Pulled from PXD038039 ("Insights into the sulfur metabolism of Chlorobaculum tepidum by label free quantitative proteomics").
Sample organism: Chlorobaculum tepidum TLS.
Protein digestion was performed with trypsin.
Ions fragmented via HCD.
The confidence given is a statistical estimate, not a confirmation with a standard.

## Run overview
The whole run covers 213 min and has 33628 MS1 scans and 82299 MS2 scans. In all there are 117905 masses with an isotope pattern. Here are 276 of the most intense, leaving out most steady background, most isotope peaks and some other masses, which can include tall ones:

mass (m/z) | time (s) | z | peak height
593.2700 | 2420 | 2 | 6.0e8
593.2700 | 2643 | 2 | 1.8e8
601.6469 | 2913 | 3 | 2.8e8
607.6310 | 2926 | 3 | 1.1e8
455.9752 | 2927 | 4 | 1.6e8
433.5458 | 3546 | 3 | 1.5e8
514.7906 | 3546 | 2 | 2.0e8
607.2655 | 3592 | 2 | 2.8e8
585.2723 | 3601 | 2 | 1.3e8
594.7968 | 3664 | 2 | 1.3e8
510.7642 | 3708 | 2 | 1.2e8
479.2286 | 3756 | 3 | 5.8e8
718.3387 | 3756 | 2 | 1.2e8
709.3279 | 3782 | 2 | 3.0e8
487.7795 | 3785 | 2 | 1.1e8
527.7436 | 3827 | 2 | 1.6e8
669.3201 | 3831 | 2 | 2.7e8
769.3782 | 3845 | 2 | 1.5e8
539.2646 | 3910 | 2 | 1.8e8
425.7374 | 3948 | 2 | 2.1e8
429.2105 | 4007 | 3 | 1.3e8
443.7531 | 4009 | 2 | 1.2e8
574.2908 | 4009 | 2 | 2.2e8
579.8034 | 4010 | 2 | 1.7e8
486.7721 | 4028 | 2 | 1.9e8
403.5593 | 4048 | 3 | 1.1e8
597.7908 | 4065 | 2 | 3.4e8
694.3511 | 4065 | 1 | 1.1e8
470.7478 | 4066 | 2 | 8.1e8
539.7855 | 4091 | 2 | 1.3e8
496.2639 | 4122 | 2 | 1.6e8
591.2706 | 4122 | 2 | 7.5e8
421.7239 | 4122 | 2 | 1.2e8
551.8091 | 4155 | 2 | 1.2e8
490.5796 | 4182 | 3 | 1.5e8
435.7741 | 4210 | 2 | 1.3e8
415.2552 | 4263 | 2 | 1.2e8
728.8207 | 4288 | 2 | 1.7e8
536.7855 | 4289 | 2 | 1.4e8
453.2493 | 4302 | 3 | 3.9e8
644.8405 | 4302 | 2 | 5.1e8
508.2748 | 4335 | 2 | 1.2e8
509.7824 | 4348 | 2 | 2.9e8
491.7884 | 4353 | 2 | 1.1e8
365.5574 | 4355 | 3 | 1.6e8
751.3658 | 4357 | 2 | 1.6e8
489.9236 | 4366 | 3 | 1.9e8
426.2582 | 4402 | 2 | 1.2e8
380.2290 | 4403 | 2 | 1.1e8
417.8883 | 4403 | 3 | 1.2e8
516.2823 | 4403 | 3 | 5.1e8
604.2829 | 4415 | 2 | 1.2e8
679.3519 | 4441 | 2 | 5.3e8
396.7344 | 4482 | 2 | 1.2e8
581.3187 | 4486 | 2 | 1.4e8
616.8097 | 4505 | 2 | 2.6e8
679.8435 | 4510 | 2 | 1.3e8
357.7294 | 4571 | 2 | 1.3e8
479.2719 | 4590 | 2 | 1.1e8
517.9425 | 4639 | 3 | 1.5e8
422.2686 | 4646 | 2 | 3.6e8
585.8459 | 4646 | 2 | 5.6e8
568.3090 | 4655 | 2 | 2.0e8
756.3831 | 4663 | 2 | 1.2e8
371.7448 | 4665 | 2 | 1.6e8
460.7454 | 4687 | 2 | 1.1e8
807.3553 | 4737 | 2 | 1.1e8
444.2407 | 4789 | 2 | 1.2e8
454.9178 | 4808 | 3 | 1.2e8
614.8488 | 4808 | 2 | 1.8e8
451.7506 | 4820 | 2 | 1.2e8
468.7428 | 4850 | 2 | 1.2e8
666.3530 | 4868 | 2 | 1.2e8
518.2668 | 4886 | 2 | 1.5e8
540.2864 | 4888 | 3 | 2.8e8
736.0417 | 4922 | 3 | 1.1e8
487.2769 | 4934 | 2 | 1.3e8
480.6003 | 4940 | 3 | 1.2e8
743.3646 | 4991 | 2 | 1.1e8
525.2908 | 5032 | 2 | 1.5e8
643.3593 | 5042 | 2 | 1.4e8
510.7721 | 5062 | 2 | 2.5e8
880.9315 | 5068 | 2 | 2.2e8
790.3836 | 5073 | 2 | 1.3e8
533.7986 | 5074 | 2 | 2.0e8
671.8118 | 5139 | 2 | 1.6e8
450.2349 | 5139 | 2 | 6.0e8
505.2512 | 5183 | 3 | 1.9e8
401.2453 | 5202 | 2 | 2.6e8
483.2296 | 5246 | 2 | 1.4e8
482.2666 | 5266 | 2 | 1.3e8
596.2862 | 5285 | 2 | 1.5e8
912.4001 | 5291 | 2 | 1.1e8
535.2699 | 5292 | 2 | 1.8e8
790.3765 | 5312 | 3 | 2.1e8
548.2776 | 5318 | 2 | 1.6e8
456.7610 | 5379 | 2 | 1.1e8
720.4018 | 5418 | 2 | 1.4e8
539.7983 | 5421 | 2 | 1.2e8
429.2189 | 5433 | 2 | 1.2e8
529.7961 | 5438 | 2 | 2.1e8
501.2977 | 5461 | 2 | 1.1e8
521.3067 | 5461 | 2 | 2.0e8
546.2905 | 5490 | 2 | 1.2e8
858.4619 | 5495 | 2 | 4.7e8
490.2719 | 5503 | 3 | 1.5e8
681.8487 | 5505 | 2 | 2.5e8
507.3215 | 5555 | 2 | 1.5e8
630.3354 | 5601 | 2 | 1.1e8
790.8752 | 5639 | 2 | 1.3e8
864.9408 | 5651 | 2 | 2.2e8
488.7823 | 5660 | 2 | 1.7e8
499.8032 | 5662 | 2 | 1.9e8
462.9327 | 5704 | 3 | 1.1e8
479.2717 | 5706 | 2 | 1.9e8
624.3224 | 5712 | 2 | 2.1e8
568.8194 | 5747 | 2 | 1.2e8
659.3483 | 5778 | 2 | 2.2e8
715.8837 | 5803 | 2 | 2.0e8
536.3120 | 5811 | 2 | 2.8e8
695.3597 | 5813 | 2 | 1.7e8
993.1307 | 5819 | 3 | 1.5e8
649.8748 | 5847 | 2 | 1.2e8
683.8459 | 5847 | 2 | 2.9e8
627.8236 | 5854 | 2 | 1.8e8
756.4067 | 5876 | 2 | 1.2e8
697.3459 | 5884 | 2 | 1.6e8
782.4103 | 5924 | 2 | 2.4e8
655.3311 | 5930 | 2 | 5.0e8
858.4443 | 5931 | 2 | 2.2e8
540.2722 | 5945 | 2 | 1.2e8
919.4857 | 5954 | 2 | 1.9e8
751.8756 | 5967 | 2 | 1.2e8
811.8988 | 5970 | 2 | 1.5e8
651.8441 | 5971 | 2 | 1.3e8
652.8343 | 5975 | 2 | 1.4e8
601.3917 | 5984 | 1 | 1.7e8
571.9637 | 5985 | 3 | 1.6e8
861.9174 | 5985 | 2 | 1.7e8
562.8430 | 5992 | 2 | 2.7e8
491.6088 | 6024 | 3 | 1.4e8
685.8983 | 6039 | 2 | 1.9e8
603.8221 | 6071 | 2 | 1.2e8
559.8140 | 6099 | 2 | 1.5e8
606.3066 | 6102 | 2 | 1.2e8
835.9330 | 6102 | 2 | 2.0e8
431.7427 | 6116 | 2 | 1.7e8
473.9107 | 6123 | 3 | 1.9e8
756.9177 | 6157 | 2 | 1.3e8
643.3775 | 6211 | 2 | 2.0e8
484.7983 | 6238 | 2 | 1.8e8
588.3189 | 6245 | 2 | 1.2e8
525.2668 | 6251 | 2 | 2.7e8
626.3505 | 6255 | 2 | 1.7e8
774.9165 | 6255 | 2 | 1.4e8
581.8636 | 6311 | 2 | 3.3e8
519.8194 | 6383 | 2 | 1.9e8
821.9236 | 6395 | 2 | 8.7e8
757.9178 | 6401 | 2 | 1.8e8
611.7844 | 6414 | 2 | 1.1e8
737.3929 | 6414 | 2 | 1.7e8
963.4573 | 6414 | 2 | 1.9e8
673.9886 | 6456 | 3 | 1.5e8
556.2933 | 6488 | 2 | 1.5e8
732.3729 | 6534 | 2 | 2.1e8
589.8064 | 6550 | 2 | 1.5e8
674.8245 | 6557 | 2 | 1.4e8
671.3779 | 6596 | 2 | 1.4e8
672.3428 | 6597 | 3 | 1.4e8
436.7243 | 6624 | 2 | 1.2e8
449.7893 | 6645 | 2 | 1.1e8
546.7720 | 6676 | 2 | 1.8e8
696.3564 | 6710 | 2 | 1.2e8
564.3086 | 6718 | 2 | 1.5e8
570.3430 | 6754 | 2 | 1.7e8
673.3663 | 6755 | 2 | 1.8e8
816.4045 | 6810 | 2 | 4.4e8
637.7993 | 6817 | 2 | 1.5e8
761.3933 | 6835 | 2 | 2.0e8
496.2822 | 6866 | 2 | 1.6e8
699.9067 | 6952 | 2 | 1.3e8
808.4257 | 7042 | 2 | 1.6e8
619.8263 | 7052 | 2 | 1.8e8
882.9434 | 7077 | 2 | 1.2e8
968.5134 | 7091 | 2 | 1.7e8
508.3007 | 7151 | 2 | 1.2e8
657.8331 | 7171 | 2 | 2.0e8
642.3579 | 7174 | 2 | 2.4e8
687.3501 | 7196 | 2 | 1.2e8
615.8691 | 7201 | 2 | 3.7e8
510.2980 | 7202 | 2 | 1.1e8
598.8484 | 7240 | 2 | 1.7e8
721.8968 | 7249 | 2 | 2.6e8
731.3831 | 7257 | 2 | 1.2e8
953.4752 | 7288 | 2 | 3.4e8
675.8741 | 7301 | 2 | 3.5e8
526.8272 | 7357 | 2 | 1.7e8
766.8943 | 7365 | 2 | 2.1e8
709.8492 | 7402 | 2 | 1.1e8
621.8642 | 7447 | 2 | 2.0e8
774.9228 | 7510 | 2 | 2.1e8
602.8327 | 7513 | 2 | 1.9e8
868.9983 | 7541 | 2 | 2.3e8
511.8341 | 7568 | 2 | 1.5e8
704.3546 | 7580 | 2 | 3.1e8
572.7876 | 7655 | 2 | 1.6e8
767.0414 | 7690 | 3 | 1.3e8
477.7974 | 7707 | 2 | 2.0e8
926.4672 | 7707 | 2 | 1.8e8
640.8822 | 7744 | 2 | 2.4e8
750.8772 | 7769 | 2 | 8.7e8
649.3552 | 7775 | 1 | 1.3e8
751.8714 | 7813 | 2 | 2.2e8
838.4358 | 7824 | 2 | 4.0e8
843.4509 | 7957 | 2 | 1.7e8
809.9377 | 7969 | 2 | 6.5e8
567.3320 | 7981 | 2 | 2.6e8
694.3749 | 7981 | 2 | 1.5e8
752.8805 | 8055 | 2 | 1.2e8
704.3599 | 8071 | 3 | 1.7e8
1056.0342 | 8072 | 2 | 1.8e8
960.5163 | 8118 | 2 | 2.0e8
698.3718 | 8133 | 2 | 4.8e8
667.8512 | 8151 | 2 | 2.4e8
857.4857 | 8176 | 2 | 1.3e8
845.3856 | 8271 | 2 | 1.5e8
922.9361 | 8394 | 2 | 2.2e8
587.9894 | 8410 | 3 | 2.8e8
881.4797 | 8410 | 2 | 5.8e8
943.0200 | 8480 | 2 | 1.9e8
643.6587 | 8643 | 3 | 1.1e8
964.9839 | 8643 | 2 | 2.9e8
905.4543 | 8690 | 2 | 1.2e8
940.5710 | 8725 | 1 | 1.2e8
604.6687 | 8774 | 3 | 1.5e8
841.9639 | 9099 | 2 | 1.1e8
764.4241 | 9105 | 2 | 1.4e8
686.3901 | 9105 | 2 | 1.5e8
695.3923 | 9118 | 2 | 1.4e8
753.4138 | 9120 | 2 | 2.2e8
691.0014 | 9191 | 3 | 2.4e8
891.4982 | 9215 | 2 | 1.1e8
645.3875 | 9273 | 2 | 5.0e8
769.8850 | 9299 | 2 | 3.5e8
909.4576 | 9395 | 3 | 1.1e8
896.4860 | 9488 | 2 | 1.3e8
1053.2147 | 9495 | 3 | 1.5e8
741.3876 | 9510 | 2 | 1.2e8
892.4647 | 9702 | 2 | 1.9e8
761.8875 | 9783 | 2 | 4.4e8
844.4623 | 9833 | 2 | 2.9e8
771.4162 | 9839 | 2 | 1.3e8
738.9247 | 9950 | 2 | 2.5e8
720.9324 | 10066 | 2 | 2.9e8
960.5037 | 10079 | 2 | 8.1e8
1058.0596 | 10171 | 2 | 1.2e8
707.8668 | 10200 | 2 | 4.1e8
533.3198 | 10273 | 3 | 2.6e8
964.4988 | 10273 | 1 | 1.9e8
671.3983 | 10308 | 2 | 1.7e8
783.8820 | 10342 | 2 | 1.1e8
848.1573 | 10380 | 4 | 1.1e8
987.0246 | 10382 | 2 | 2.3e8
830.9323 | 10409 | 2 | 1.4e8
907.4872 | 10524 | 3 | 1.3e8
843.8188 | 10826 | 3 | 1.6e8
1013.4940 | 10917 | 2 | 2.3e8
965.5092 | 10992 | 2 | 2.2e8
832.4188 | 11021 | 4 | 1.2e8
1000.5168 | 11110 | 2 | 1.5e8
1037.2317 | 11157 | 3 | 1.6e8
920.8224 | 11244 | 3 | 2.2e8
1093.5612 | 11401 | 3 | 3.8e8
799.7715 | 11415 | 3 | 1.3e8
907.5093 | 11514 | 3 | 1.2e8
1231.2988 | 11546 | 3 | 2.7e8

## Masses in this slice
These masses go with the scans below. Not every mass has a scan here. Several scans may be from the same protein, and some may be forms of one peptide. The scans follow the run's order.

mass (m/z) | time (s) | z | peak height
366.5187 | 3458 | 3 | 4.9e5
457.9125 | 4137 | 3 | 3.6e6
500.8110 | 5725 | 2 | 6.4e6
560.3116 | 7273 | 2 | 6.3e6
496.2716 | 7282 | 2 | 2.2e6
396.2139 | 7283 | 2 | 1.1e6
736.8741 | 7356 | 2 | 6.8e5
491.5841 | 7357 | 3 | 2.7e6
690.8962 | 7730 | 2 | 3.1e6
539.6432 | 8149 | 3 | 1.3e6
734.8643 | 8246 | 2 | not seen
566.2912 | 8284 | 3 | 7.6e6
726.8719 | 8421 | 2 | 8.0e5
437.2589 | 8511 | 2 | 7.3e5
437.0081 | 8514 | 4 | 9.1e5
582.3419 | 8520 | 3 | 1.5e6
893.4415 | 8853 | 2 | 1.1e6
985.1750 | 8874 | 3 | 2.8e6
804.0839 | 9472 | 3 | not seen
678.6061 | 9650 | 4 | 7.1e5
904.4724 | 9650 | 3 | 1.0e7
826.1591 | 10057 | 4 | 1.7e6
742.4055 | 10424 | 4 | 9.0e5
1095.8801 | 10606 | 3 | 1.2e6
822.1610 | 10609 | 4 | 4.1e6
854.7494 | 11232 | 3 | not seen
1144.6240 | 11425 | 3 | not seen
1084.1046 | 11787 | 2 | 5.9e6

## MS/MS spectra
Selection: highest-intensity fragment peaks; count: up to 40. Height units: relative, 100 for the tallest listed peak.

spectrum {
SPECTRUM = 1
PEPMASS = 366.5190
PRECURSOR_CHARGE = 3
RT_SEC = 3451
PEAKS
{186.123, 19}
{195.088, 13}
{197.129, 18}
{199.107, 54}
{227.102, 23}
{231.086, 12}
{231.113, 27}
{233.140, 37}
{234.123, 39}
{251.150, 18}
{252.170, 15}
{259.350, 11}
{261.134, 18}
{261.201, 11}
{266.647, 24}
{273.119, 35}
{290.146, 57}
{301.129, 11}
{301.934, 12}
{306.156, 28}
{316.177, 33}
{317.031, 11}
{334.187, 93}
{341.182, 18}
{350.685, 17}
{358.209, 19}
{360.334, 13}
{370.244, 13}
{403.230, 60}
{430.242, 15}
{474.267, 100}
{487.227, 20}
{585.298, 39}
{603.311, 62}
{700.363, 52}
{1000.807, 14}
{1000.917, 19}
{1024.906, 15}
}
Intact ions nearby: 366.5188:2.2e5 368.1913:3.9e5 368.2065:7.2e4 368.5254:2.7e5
Annotated peaks:
- y2, 290.146
- y3, 403.230
- y4, 474.267
- y5, 603.311
- y6, 700.363
- y6++, 350.685
- y2-NH3, 273.119
- y5-H2O, 585.298
- b2-CH4SO, 197.129
- b3-CH4SO, 334.187
Peptide: M[+15.9949]IHPEALDR, confident, 99%

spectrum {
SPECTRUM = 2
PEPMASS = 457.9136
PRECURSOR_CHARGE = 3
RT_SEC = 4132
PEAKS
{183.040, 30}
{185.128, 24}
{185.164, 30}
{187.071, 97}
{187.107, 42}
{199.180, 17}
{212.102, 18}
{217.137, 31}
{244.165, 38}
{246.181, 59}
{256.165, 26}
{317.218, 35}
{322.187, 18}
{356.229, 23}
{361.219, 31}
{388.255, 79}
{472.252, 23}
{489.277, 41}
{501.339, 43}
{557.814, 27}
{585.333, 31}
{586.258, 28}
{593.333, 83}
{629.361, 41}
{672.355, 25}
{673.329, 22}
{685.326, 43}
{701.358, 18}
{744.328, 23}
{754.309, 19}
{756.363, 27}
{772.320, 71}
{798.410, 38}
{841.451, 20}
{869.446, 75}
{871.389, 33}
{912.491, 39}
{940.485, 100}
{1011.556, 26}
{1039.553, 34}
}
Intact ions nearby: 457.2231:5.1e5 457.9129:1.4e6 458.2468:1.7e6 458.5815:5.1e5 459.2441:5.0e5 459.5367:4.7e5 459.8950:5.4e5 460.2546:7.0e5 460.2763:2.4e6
Annotated peaks:
- y2, 246.181
- y3, 317.218
- y4, 388.255
- y5, 501.339
- y10++, 557.814
- y11++, 593.333
- b2, 187.071
- b7, 772.320
- b8, 871.389
- b7-H2O, 754.309
- a7, 744.328
- int IAA, 256.165
Peptide: DAANRDEVIAAVK, confident, 99%

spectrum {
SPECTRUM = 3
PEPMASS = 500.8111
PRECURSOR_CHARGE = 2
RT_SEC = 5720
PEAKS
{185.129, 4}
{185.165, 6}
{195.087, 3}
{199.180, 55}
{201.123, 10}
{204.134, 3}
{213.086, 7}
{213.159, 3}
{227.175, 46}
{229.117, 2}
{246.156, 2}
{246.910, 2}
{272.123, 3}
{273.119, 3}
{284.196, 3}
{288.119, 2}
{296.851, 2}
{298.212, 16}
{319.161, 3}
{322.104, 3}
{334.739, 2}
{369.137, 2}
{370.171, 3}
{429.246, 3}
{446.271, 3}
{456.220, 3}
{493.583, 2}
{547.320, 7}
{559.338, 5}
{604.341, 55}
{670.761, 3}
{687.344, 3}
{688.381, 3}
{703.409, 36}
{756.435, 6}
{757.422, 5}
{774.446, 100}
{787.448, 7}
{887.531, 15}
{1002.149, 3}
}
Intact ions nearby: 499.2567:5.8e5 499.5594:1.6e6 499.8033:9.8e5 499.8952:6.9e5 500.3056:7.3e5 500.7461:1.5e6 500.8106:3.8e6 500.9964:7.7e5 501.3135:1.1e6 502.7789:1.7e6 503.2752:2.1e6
Annotated peaks:
- y4, 446.271
- y5, 547.320
- y6, 604.341
- y7, 703.409
- y8, 774.446
- y9, 887.531
- b2, 227.175
- b3, 298.212
- y4-NH3, 429.246
- y8-H2O, 756.435
- y8-NH3, 757.422
- a2, 199.180
- int LA, 185.129
- int LAV, 284.196
Peptide: ILAVGTSALR, confident, 99%

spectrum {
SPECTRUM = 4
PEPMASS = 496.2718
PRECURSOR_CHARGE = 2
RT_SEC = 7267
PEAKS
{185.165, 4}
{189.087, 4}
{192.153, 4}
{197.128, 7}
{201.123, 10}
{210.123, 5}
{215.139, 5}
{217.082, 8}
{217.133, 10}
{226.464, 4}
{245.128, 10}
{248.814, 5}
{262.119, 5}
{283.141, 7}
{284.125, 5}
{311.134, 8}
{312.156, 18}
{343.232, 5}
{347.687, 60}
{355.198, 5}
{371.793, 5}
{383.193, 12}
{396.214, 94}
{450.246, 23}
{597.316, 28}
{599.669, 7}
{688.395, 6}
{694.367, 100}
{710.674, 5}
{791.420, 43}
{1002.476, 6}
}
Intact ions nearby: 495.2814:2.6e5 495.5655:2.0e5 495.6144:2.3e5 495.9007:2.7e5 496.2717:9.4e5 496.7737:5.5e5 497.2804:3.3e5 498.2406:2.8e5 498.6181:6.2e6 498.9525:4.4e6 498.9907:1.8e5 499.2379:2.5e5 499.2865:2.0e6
Annotated peaks:
- y4, 450.246
- y5, 597.316
- y6, 694.367
- y6++, 347.687
- y7, 791.420
- y7++, 396.214
- b2, 201.123
- int PF-CO, 217.133
- int PF, 245.128
Peptide: SLPPFFAGR, confident, 99%

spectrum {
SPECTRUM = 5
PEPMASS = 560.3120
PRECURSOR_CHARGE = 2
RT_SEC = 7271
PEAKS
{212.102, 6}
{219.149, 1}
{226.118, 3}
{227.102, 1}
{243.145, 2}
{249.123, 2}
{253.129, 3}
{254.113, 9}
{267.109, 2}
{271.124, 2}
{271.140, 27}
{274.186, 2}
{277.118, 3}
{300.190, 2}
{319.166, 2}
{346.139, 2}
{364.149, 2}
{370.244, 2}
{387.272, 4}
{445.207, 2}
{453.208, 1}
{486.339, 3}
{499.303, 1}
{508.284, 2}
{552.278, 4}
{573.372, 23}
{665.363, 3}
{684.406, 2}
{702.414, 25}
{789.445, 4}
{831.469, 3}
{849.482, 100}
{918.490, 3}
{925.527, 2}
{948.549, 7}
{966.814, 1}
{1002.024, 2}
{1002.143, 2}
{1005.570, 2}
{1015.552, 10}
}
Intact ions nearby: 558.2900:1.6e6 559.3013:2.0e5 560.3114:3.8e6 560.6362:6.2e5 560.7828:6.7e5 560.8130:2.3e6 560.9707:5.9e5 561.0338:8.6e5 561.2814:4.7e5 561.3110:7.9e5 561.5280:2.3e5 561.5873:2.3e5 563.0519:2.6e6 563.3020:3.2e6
Annotated peaks:
- y2, 274.186
- y3, 387.272
- y4, 486.339
- y5, 573.372
- y6, 702.414
- y7, 849.482
- y8, 948.549
- y9, 1005.570
- b3, 271.140
- y3-NH3, 370.244
- y6-H2O, 684.406
- y7-H2O, 831.469
- b3-H2O, 253.129
- b3-NH3, 254.113
- a3, 243.145
- int FE-CO, 249.123
- int FE, 277.118
- int SVL, 300.190
- int FES-H2O, 346.139
- int FES, 364.149
Peptide: NGVFESVLVR, confident, 99%

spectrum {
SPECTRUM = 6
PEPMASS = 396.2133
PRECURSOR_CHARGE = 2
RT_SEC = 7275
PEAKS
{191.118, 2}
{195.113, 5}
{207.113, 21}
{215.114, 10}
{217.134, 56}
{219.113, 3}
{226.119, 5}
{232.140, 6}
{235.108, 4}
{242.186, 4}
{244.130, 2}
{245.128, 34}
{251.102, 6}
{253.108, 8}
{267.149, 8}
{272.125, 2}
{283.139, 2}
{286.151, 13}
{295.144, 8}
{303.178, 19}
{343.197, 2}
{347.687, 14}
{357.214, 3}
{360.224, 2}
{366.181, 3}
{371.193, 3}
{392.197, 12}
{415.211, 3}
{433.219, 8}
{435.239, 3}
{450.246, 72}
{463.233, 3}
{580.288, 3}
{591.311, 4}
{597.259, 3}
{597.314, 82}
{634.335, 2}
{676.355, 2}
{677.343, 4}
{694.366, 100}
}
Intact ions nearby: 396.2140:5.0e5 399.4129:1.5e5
Relative to scan 4, the neutral mass is about 200.12 Da lighter. The two peak together, so the shorter may have broken off the longer in the ion source. Recurring here: that scan's y4, y5, y6 and y6++.
Annotated peaks:
- y2, 232.140
- y3, 303.178
- y4, 450.246
- y5, 597.314
- y6, 694.366
- y6++, 347.687
- b2, 195.113
- y2-NH3, 215.114
- y3-NH3, 286.151
- y4-NH3, 433.219
- y5-NH3, 580.288
- y6-NH3, 677.343
- int FA-CO, 191.118
- int PF-CO, 217.134
- int FA, 219.113
- int PF, 245.128
- int FF-CO, 267.149
- int FF, 295.144
- int FFA, 366.181
- int PFF, 392.197
- int PFFA, 463.233
Peptide: PPFFAGR, confident, 99%

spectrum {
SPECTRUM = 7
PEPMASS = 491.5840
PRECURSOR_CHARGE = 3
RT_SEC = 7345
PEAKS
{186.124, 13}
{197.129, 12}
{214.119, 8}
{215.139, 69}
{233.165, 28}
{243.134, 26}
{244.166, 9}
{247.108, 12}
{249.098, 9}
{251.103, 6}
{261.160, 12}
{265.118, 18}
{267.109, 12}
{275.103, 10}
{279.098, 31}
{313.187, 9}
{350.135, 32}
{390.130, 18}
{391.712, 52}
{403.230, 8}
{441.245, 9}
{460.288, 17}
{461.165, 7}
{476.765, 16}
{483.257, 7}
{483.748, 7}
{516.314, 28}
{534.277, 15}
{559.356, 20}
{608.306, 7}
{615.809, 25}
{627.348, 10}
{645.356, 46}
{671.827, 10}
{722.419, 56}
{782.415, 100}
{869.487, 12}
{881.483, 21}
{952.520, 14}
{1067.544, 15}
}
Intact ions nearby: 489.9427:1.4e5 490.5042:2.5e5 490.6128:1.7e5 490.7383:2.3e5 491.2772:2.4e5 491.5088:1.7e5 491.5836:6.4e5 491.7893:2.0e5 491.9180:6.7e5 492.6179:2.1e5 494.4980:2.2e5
Annotated peaks:
- y3, 403.230
- y4, 516.314
- y5, 645.356
- y6, 782.415
- y6++, 391.712
- y7, 881.483
- y7++, 441.245
- y8, 952.520
- y8++, 476.765
- y9, 1067.544
- y9++, 534.277
- y10++, 615.809
- b2, 243.134
- y5-H2O, 627.348
- a2, 215.139
- int HE-H2O, 249.098
- int YD-CO, 251.103
- int HE, 267.109
- int YD, 279.098
- int YDA, 350.135
Peptide: LEYDAVHELLDR, confident, 99%

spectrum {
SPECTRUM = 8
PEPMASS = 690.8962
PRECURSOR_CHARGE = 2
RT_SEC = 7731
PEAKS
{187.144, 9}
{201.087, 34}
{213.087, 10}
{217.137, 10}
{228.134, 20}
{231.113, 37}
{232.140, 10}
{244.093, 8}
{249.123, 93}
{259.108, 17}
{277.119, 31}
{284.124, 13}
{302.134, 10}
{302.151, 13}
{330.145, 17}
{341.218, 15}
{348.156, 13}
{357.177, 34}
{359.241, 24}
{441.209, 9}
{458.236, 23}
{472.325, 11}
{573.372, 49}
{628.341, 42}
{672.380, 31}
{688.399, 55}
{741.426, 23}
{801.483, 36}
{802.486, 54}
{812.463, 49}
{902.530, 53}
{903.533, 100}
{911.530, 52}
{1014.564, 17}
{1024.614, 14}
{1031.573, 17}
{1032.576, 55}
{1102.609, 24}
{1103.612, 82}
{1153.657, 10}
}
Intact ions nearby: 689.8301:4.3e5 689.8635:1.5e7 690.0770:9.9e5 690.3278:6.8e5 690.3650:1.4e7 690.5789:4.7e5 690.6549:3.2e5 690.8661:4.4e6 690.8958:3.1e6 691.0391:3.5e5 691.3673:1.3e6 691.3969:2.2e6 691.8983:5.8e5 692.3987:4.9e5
Annotated peaks:
- y2, 232.140
- y4, 458.236
- y6, 628.341
- y7, 741.426
- y8, 812.463
- y9, 911.530
- y10, 1024.614
- y11, 1153.657
- b2, 228.134
- b3, 357.177
- y4-NH3, 441.209
- int PEG, 284.124
- int VALG, 341.218
Peptide: LNEIVALGIPEGR, confident, 99%
Apparently also in the isolation window: EFAETLDTIAIR, 2+, precursor 689.86. Ions: b2 277.119, b3 348.156, y3 359.241, y4 472.325, y5 573.372, y6 688.399, y7 801.483, y8 902.530, y9 1031.573, y10 1102.609

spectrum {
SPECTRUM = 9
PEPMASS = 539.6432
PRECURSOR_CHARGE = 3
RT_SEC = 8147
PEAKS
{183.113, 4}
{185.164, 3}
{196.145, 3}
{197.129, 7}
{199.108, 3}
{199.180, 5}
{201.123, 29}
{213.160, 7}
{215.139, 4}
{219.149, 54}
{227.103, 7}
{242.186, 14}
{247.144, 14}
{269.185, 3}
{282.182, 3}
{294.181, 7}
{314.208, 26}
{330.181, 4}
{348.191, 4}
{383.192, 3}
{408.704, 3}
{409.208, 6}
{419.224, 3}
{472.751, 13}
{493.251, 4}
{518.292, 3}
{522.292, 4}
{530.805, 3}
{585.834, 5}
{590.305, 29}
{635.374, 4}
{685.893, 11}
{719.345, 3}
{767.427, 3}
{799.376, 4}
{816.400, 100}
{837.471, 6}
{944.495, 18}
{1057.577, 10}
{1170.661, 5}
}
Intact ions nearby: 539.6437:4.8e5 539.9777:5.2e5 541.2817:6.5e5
Annotated peaks:
- y4, 493.251
- y5, 590.305
- y6, 719.345
- y7, 816.400
- y7++, 408.704
- y8, 944.495
- y8++, 472.751
- y9, 1057.577
- y10, 1170.661
- y10++, 585.834
- y11++, 635.374
- y12++, 685.893
- b2, 247.144
- b3, 348.191
- y7-NH3, 799.376
- b3-H2O, 330.181
- a2, 219.149
- int VT-H2O, 183.113
- int VL-CO, 185.164
- int PE-CO, 199.108
- int VT, 201.123
- int VL, 213.160
- int PE, 227.103
- int LK, 242.186
- int TVL, 314.208
Peptide: FVTVLLKPEPFGNR, confident, 99%

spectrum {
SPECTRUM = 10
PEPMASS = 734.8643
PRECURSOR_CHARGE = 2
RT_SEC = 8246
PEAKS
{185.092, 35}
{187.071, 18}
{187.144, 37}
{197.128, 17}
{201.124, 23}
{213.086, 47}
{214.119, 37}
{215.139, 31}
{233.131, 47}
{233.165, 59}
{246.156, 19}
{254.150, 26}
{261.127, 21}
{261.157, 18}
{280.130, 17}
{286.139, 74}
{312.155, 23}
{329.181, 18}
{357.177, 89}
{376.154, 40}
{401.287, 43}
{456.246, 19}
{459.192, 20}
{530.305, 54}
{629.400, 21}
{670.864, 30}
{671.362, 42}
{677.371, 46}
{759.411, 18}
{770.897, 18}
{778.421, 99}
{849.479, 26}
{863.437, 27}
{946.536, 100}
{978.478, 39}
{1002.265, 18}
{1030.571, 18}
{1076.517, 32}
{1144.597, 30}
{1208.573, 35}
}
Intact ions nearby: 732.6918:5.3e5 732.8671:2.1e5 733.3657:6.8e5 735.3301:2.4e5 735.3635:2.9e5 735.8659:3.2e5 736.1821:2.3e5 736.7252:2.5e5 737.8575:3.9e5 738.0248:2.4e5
Annotated peaks:
- y3, 401.287
- y5, 629.400
- y7, 849.479
- y8, 946.536
- b2, 261.127
- b3, 376.154
- y10-CH4SO, 1144.597
- b2-CH4SO, 197.128
- b3-CH4SO, 312.155
- b4-CH4SO, 459.192
- a2, 233.131
Peptide: M[+15.9949]IDM[+15.9949]PGYIDLLR, confident, 99%

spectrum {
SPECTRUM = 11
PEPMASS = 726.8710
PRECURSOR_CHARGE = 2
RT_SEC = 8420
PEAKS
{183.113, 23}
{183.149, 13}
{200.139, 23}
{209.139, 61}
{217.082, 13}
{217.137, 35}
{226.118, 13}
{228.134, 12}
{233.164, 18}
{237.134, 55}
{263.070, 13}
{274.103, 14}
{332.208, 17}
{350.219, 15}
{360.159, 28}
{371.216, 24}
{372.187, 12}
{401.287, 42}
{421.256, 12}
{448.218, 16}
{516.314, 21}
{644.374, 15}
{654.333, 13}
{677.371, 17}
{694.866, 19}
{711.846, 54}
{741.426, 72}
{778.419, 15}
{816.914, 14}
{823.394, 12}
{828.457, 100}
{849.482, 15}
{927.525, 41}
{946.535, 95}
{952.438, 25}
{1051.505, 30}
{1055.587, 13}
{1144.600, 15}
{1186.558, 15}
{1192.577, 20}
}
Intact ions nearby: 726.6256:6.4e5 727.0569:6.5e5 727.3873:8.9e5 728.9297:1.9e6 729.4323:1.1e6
Relative to scan 10, this peptide measures about 15.99 Da lighter. Recurring here: that scan's y3, y7 and y8. Moved by the same mass: scan 10's b3 to 360.159.
Annotated peaks:
- y3, 401.287
- y4, 516.314
- y7, 849.482
- y8, 946.535
- b3, 360.159
- y10-CH4SO, 1144.600
- a2, 217.137
- precursor-CH4SO++, 694.866
Peptide: MIDM[+15.9949]PGYIDLLR, possible, 60%; none of these, possible, 40%

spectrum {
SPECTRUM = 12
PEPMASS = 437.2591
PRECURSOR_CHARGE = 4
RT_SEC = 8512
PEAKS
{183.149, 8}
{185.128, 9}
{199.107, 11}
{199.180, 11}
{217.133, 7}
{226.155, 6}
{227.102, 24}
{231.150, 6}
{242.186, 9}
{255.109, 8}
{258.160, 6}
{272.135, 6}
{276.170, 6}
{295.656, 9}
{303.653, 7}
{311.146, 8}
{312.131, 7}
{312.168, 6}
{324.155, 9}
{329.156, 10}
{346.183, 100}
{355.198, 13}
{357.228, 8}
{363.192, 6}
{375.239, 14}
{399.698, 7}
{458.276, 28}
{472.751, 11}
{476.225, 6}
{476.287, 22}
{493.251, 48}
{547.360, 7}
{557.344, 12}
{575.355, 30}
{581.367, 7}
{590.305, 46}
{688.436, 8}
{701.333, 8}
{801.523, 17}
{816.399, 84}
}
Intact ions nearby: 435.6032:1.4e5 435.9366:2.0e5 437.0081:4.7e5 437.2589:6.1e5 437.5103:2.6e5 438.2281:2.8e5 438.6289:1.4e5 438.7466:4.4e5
Annotated peaks:
- y3, 346.183
- y4, 493.251
- y5, 590.305
- y5++, 295.656
- y7, 816.399
- y8++, 472.751
- b2, 276.170
- b3, 375.239
- b4, 476.287
- b5, 575.355
- b6, 688.436
- b7, 801.523
- y2-NH3, 272.135
- y3-NH3, 329.156
- y4-NH3, 476.225
- y6-H2O, 701.333
- y7-H2O++, 399.698
- b2-H2O, 258.160
- b3-H2O, 357.228
- b4-H2O, 458.276
- b5-H2O, 557.344
- a5, 547.360
- int PE-CO, 199.107
- int KP, 226.155
- int PE, 227.102
- int LK, 242.186
- int PEP, 324.155
- int KPE, 355.198
Peptide: KFVTVLLKPEPFGNR isolated at M+1, confident, 99%

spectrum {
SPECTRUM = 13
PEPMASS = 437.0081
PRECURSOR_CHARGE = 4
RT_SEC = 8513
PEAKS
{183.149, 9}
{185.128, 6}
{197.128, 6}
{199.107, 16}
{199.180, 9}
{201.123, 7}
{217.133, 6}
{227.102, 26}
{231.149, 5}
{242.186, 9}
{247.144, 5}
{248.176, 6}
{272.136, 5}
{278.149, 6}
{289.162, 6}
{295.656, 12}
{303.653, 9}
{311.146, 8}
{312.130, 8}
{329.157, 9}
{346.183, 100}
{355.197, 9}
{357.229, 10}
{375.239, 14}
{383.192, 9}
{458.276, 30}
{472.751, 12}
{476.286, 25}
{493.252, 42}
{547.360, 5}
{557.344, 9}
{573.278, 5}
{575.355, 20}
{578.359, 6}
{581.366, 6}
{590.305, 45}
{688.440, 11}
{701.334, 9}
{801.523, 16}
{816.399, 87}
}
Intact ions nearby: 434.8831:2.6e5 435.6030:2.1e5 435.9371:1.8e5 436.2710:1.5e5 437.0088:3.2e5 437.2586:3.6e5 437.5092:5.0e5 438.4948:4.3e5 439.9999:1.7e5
Compared with scan 9, this peptide measures about 128.10 Da heavier. Shared peaks include that scan's y4, y5, y7 and y8++. Shifted by that mass: scan 9's b2 to 375.239 (b3 here), b3 to 476.286 (b4 here).
Annotated peaks:
- y2, 289.162
- y3, 346.183
- y4, 493.252
- y5, 590.305
- y5++, 295.656
- y7, 816.399
- y8++, 472.751
- b3, 375.239
- b4, 476.286
- b5, 575.355
- b6, 688.440
- b7, 801.523
- b10++, 578.359
- y2-NH3, 272.136
- y3-NH3, 329.157
- y5-NH3, 573.278
- y6-H2O, 701.334
- b3-H2O, 357.229
- b4-H2O, 458.276
- b5-H2O, 557.344
- a2, 248.176
- a5, 547.360
- int PE-CO, 199.107
- int VT, 201.123
- int PE, 227.102
- int LK, 242.186
- int FV, 247.144
- int KPE, 355.197
Peptide: KFVTVLLKPEPFGNR, confident, 99%

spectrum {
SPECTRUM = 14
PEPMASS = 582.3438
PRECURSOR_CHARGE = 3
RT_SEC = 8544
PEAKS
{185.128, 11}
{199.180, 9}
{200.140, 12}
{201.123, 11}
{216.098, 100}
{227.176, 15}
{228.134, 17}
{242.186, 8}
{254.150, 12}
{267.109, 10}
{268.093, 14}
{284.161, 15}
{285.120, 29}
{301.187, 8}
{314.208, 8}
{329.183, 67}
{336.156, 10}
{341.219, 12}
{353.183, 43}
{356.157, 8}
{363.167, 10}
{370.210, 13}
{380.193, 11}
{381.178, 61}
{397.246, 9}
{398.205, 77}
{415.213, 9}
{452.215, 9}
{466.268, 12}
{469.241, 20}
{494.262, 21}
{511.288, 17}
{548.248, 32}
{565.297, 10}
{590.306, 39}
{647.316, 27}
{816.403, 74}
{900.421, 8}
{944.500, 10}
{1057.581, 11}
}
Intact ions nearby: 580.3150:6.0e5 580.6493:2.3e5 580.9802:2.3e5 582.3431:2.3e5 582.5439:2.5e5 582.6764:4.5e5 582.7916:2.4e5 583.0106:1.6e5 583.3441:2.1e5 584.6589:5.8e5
Relative to scan 9, this peptide measures about 128.10 Da heavier. Shared peaks include that scan's y5, y7, y8 and y9.
Annotated peaks:
- y5, 590.306
- y7, 816.403
- y8, 944.500
- y9, 1057.581
Peptide: KFVTVLLKPEPFGNR, probable, 90%

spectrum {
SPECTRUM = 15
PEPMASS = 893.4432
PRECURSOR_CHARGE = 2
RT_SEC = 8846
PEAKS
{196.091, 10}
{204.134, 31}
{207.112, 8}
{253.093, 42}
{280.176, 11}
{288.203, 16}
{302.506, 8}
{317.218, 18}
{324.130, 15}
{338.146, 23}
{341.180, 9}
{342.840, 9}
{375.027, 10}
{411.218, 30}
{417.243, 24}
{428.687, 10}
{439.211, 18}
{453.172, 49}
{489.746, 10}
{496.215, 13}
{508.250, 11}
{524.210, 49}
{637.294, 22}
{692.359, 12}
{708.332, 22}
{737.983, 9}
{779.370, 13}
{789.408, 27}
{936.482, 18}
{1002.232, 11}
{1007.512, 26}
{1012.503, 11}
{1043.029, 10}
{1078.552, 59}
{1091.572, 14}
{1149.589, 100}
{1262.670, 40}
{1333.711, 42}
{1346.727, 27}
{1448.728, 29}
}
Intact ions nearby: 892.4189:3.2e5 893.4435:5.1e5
Annotated peaks:
- y2, 288.203
- y3, 417.243
- y7, 789.408
- y8, 936.482
- y9, 1007.512
- y10, 1078.552
- y11, 1149.589
- y12, 1262.670
- y13, 1333.711
- y14, 1448.728
- b3, 338.146
- b4, 453.172
- b5, 524.210
- b6, 637.294
- b7, 708.332
- b8, 779.370
- a5, 496.215
- int HD, 253.093
- int HDA, 324.130
Peptide: AEHDALAAAFGLSDELR, confident, 99%

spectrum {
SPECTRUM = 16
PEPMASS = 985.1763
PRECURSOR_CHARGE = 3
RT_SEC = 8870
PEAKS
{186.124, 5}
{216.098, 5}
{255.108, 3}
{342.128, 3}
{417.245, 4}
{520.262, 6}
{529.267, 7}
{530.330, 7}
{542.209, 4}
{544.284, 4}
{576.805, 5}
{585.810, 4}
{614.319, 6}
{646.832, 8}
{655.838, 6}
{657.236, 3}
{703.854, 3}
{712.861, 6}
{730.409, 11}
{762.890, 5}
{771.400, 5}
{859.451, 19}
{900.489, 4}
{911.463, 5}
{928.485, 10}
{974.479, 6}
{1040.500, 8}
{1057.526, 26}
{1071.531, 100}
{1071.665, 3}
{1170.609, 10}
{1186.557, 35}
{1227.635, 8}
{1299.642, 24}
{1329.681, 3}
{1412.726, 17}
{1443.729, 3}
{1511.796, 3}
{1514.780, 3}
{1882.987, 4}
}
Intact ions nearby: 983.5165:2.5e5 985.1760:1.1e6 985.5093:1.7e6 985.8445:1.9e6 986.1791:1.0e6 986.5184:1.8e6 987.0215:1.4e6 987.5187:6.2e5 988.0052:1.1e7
Annotated peaks:
- y3, 417.245
- y4, 530.330
- y6, 730.409
- y7, 859.451
- y8, 974.479
- y9, 1071.531
- y10, 1186.557
- y11, 1299.642
- y12, 1412.726
- y13, 1511.796
- b2, 216.098
- b5, 544.284
- b9, 928.485
- b10, 1057.526
- b10++, 529.267
- b11, 1170.609
- b11++, 585.810
- b12, 1227.635
- b12++, 614.319
- b15++, 771.400
- b18, 1882.987
- b9-NH3, 911.463
- b10-NH3, 1040.500
- b10-H2O++, 520.262
- b11-H2O++, 576.805
- b13-H2O++, 655.838
- b14-H2O++, 712.861
- b15-NH3++, 762.890
- a9, 900.489
- int PDE, 342.128
- int PDEAE, 542.209
Peptide: QSTARPSTVELGTNVLIDPDEAEILER, confident, 99%

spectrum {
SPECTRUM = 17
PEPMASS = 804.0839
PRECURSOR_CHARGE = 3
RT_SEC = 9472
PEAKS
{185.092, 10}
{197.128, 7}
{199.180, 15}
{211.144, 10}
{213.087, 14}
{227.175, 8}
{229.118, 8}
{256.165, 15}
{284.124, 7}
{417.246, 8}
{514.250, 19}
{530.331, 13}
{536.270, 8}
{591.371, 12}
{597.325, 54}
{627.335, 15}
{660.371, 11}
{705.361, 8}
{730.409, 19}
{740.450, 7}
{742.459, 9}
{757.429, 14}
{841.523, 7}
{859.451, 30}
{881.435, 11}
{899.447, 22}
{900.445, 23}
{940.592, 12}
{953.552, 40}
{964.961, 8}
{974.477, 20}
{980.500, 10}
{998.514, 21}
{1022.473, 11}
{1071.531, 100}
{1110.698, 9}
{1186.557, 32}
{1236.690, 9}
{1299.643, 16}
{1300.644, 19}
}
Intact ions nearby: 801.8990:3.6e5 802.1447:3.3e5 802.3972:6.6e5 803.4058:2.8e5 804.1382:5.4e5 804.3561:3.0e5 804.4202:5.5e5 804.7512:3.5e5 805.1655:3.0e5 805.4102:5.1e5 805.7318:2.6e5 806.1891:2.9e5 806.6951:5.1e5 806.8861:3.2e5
Relative to scan 16, the neutral mass is about 543.28 Da lighter. Recurring here: scan 16's y3, y4, y6, y7, y8, y9, y10 and y11. Moved by the same mass: scan 16's b10 to 514.250 (b5 here), b11 to 627.335 (b6 here).
Annotated peaks:
- y3, 417.246
- y4, 530.331
- y6, 730.409
- y7, 859.451
- y8, 974.477
- y9, 1071.531
- y9++, 536.270
- y10, 1186.557
- y11, 1299.643
- b2, 185.092
- b5, 514.250
- b6, 627.335
- b9, 899.447
- b10, 998.514
- b9-H2O, 881.435
- b10-H2O, 980.500
- int LI-CO, 199.180
- int DP, 213.087
- int LI, 227.175
- int VE, 229.118
- b9 iso1, 900.445
- y11 iso1, 1300.644
Peptide: PSTVELGTNVLIDPDEAEILER, confident, 99%

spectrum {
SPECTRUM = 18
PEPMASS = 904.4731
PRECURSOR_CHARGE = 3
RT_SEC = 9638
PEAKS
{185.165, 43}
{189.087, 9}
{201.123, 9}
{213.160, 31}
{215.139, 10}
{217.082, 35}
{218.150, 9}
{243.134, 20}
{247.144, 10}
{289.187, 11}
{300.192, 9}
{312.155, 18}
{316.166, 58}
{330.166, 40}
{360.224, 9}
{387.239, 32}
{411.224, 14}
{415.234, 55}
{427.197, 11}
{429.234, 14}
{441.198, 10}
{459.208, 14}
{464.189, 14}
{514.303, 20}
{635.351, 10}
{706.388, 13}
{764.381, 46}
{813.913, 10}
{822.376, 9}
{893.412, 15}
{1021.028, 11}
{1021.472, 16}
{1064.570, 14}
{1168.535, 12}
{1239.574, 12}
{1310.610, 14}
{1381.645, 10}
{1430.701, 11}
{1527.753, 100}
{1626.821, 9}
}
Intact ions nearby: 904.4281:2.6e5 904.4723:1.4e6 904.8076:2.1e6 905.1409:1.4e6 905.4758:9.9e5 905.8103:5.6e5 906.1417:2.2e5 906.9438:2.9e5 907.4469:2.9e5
Annotated peaks:
- y2, 218.150
- y3, 289.187
- y4, 360.224
- y7, 635.351
- y8, 706.388
- y12, 1064.570
- y16, 1430.701
- y17, 1527.753
- y17++, 764.381
- y18, 1626.821
- y18++, 813.913
- y22++, 1021.028
- b2, 213.160
- b3, 300.192
- b4, 429.234
- y2-NH3, 201.123
- b4-H2O, 411.224
- a2, 185.165
- int SE-CO, 189.087
- int EL-CO, 215.139
- int SE, 217.082
- int EL, 243.134
- int FV, 247.144
- int LSE-H2O, 312.155
- int PAF, 316.166
- int LSE, 330.166
- int PAFV, 415.234
- int SELE, 459.208
- int PGGHD, 464.189
- int PAFVV, 514.303
Peptide: VLSELEPAFVVPGGHDSASLAGAFAAAK, probable, 90%

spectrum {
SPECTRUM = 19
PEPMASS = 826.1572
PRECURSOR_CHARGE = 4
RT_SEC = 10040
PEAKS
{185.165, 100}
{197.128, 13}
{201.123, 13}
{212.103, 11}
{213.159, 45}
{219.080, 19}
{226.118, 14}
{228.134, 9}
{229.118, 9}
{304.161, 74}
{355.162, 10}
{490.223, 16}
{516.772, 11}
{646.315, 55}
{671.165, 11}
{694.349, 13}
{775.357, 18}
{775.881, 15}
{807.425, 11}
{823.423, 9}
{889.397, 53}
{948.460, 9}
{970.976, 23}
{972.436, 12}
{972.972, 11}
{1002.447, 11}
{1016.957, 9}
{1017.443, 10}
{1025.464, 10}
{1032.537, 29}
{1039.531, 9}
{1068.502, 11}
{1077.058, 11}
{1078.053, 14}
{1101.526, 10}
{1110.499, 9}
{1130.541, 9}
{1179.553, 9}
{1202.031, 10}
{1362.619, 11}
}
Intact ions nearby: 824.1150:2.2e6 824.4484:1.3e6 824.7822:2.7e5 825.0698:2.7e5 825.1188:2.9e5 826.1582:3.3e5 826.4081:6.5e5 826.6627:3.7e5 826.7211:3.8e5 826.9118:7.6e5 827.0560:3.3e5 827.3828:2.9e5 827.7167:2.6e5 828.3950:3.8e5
Annotated peaks:
- y2, 304.161
- y4, 490.223
- y6, 646.315
- y7, 775.357
- y8, 889.397
- b2, 213.159
- b20++, 1077.058
- y9-CH4SO, 972.436
- y12-CH4SO, 1362.619
- y21-NH3++, 1202.031
- a2, 185.165
- int ID-CO, 201.123
- int NL, 228.134
- int ID, 229.118
Peptide: LVIDSVAALHFVSEHSGIYNLM[+15.9949]NEGVADER, probable, 90%

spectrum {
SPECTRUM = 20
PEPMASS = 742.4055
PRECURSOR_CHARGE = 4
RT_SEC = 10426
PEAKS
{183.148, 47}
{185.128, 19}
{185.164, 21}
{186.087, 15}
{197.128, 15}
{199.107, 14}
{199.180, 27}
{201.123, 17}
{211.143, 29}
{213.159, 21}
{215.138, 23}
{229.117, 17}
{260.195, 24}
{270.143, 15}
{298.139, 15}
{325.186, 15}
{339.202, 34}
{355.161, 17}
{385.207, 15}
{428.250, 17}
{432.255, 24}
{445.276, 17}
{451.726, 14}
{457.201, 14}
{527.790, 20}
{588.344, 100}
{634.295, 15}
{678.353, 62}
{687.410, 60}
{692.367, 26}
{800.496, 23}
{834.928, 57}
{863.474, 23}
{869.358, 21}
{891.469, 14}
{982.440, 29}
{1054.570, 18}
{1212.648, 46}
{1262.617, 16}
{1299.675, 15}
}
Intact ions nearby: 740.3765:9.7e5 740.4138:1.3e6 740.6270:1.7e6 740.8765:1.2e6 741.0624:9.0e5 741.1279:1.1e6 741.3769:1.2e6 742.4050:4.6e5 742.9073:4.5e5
Annotated peaks:
- y4, 432.255
- y6, 588.344
- y7, 687.410
- y8, 800.496
- y12, 1212.648
- y13, 1299.675
- y17++, 834.928
- y18++, 891.469
- b2, 213.159
- b11-H2O, 1054.570
- a2, 185.164
- int PGSQS, 457.201
Peptide: VLESLAATSTVLLPGSQSPEDALVGVSGLR, probable, 90%

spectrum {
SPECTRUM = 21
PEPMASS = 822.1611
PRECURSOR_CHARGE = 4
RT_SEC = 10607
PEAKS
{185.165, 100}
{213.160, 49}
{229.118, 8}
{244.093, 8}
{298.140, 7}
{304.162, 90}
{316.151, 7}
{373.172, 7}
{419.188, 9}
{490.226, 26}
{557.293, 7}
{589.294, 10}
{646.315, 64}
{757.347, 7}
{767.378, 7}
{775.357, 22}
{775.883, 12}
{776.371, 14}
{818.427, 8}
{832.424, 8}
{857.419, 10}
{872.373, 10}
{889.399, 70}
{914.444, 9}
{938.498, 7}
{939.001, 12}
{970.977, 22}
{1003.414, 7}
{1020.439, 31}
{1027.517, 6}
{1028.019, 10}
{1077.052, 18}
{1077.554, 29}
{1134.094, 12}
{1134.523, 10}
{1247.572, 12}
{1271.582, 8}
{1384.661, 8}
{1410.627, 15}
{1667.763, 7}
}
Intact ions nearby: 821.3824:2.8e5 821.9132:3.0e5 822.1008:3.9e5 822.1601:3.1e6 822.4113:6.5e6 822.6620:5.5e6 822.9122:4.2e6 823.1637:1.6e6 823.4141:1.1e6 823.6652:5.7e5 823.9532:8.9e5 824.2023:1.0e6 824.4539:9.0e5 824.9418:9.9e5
Against scan 19, the neutral mass is about 15.98 Da lighter. Shared peaks include that scan's b2, b20++, y2, y4, y6, y7 and y8.
Annotated peaks:
- y2, 304.162
- y3, 419.188
- y4, 490.226
- y5, 589.294
- y6, 646.315
- y7, 775.357
- y8, 889.399
- y9, 1020.439
- y11, 1247.572
- y12, 1410.627
- y15, 1667.763
- b2, 213.160
- b18++, 938.498
- b20++, 1077.052
- y7-H2O, 757.347
- y8-NH3, 872.373
- y9-NH3, 1003.414
- a2, 185.165
- int ID, 229.118
- int NE, 244.093
- int IDS-H2O, 298.140
- int IDS, 316.151
- int DSVA, 373.172
- b18++ iso1, 939.001
- b20++ iso1, 1077.554
Peptide: LVIDSVAALHFVSEHSGIYNLMNEGVADER, probable, 90%

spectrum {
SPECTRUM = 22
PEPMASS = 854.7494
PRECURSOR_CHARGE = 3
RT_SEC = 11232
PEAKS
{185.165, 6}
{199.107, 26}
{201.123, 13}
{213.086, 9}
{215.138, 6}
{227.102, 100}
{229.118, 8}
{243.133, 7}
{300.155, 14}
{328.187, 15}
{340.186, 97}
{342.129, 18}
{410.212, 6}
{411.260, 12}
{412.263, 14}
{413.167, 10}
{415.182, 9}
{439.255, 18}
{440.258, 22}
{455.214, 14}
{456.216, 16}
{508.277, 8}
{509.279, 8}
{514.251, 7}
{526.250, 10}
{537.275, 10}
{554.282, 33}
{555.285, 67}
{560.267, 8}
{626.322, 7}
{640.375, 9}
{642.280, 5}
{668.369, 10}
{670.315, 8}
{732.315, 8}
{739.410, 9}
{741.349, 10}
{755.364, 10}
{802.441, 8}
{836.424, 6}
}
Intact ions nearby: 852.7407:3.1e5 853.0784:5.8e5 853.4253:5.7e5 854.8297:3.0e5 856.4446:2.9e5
Annotated peaks: no assignments
Peptide: unidentified

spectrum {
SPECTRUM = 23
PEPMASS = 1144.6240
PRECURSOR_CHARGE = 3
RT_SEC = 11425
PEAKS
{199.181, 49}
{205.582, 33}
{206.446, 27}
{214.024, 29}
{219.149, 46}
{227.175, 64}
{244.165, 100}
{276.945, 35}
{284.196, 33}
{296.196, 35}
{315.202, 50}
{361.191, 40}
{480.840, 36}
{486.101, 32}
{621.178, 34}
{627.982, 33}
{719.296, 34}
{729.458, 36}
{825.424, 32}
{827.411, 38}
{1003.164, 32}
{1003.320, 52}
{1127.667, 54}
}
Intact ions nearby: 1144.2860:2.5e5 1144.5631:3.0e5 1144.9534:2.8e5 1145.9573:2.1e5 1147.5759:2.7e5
Annotated peaks:
- y2, 244.165
- y3, 315.202
- y11, 1127.667
- b2, 227.175
- a2, 199.181
Peptide: ILFVGNTAIDSLVTLM[+15.9949]AQANQSGVLETLSLAPK isolated at M+1, possible, 55%; none of these, possible, 45%

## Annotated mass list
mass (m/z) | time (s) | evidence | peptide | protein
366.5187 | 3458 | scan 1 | M[+15.9949]IHPEALDR | Exopolyphosphatase, putative (Q8KG69)
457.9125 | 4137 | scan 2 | DAANRDEVIAAVK | Exopolyphosphatase, putative (Q8KG69)
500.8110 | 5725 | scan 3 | ILAVGTSALR | Exopolyphosphatase, putative (Q8KG69)
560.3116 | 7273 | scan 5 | NGVFESVLVR | UDP-N-acetylglucosamine 2-epimerase, putative (Q8KAR1)
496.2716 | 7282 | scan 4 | SLPPFFAGR | Exopolyphosphatase, putative (Q8KG69)
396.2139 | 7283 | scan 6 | PPFFAGR | Exopolyphosphatase, putative (Q8KG69)
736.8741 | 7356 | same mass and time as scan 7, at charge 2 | LEYDAVHELLDR | Exopolyphosphatase, putative (Q8KG69)
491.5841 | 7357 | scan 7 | LEYDAVHELLDR | Exopolyphosphatase, putative (Q8KG69)
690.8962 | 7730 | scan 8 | LNEIVALGIPEGR | Exopolyphosphatase, putative (Q8KG69)
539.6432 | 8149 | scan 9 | FVTVLLKPEPFGNR | UDP-N-acetylglucosamine 2-epimerase, putative (Q8KAR1)
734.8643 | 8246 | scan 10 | M[+15.9949]IDM[+15.9949]PGYIDLLR | UDP-N-acetylglucosamine 2-epimerase, putative (Q8KAR1)
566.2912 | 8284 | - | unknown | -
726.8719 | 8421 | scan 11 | MIDM[+15.9949]PGYIDLLR (uncertain) | UDP-N-acetylglucosamine 2-epimerase, putative (Q8KAR1), if the peptide is right
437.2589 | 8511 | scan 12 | KFVTVLLKPEPFGNR isolated at M+1 | UDP-N-acetylglucosamine 2-epimerase, putative (Q8KAR1)
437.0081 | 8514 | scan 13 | KFVTVLLKPEPFGNR | UDP-N-acetylglucosamine 2-epimerase, putative (Q8KAR1)
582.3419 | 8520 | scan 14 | KFVTVLLKPEPFGNR | UDP-N-acetylglucosamine 2-epimerase, putative (Q8KAR1)
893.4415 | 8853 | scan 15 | AEHDALAAAFGLSDELR | UDP-N-acetylglucosamine 2-epimerase, putative (Q8KAR1)
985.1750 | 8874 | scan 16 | QSTARPSTVELGTNVLIDPDEAEILER | UDP-N-acetylglucosamine 2-epimerase, putative (Q8KAR1)
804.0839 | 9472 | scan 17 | PSTVELGTNVLIDPDEAEILER | UDP-N-acetylglucosamine 2-epimerase, putative (Q8KAR1)
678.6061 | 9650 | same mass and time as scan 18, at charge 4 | VLSELEPAFVVPGGHDSASLAGAFAAAK | UDP-N-acetylglucosamine 2-epimerase, putative (Q8KAR1)
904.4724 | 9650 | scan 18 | VLSELEPAFVVPGGHDSASLAGAFAAAK | UDP-N-acetylglucosamine 2-epimerase, putative (Q8KAR1)
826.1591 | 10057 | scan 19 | LVIDSVAALHFVSEHSGIYNLM[+15.9949]NEGVADER | UDP-N-acetylglucosamine 2-epimerase, putative (Q8KAR1)
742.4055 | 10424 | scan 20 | VLESLAATSTVLLPGSQSPEDALVGVSGLR | UDP-N-acetylglucosamine 2-epimerase, putative (Q8KAR1)
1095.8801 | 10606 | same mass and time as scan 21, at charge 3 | LVIDSVAALHFVSEHSGIYNLMNEGVADER | UDP-N-acetylglucosamine 2-epimerase, putative (Q8KAR1)
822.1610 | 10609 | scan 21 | LVIDSVAALHFVSEHSGIYNLMNEGVADER | UDP-N-acetylglucosamine 2-epimerase, putative (Q8KAR1)
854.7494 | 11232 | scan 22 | unknown | -
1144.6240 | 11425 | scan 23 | ILFVGNTAIDSLVTLM[+15.9949]AQANQSGVLETLSLAPK isolated at M+1 (uncertain) | UDP-N-acetylglucosamine 2-epimerase, putative (Q8KAR1), if the peptide is right
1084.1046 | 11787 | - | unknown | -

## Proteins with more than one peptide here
- Scans 1, 2, 3, 4, 6, 7 and 8: 7 peptides of Exopolyphosphatase, putative (CT0099, Q8KG69). These scans cover residues 65-73, 93-115, 211-219, 252-263 and 269-281 of its 330 residues.
- Scans 5, 9, 10, 12, 13, 14, 15, 16, 17, 18, 19, 20 and 21: 10 peptides of UDP-N-acetylglucosamine 2-epimerase, putative (CT2095, Q8KAR1). These scans cover residues 30-39, 47-63, 86-113, 139-168, 202-216, 222-263 and 294-320 of its 355 residues. Scans 11 and 23 may belong here too.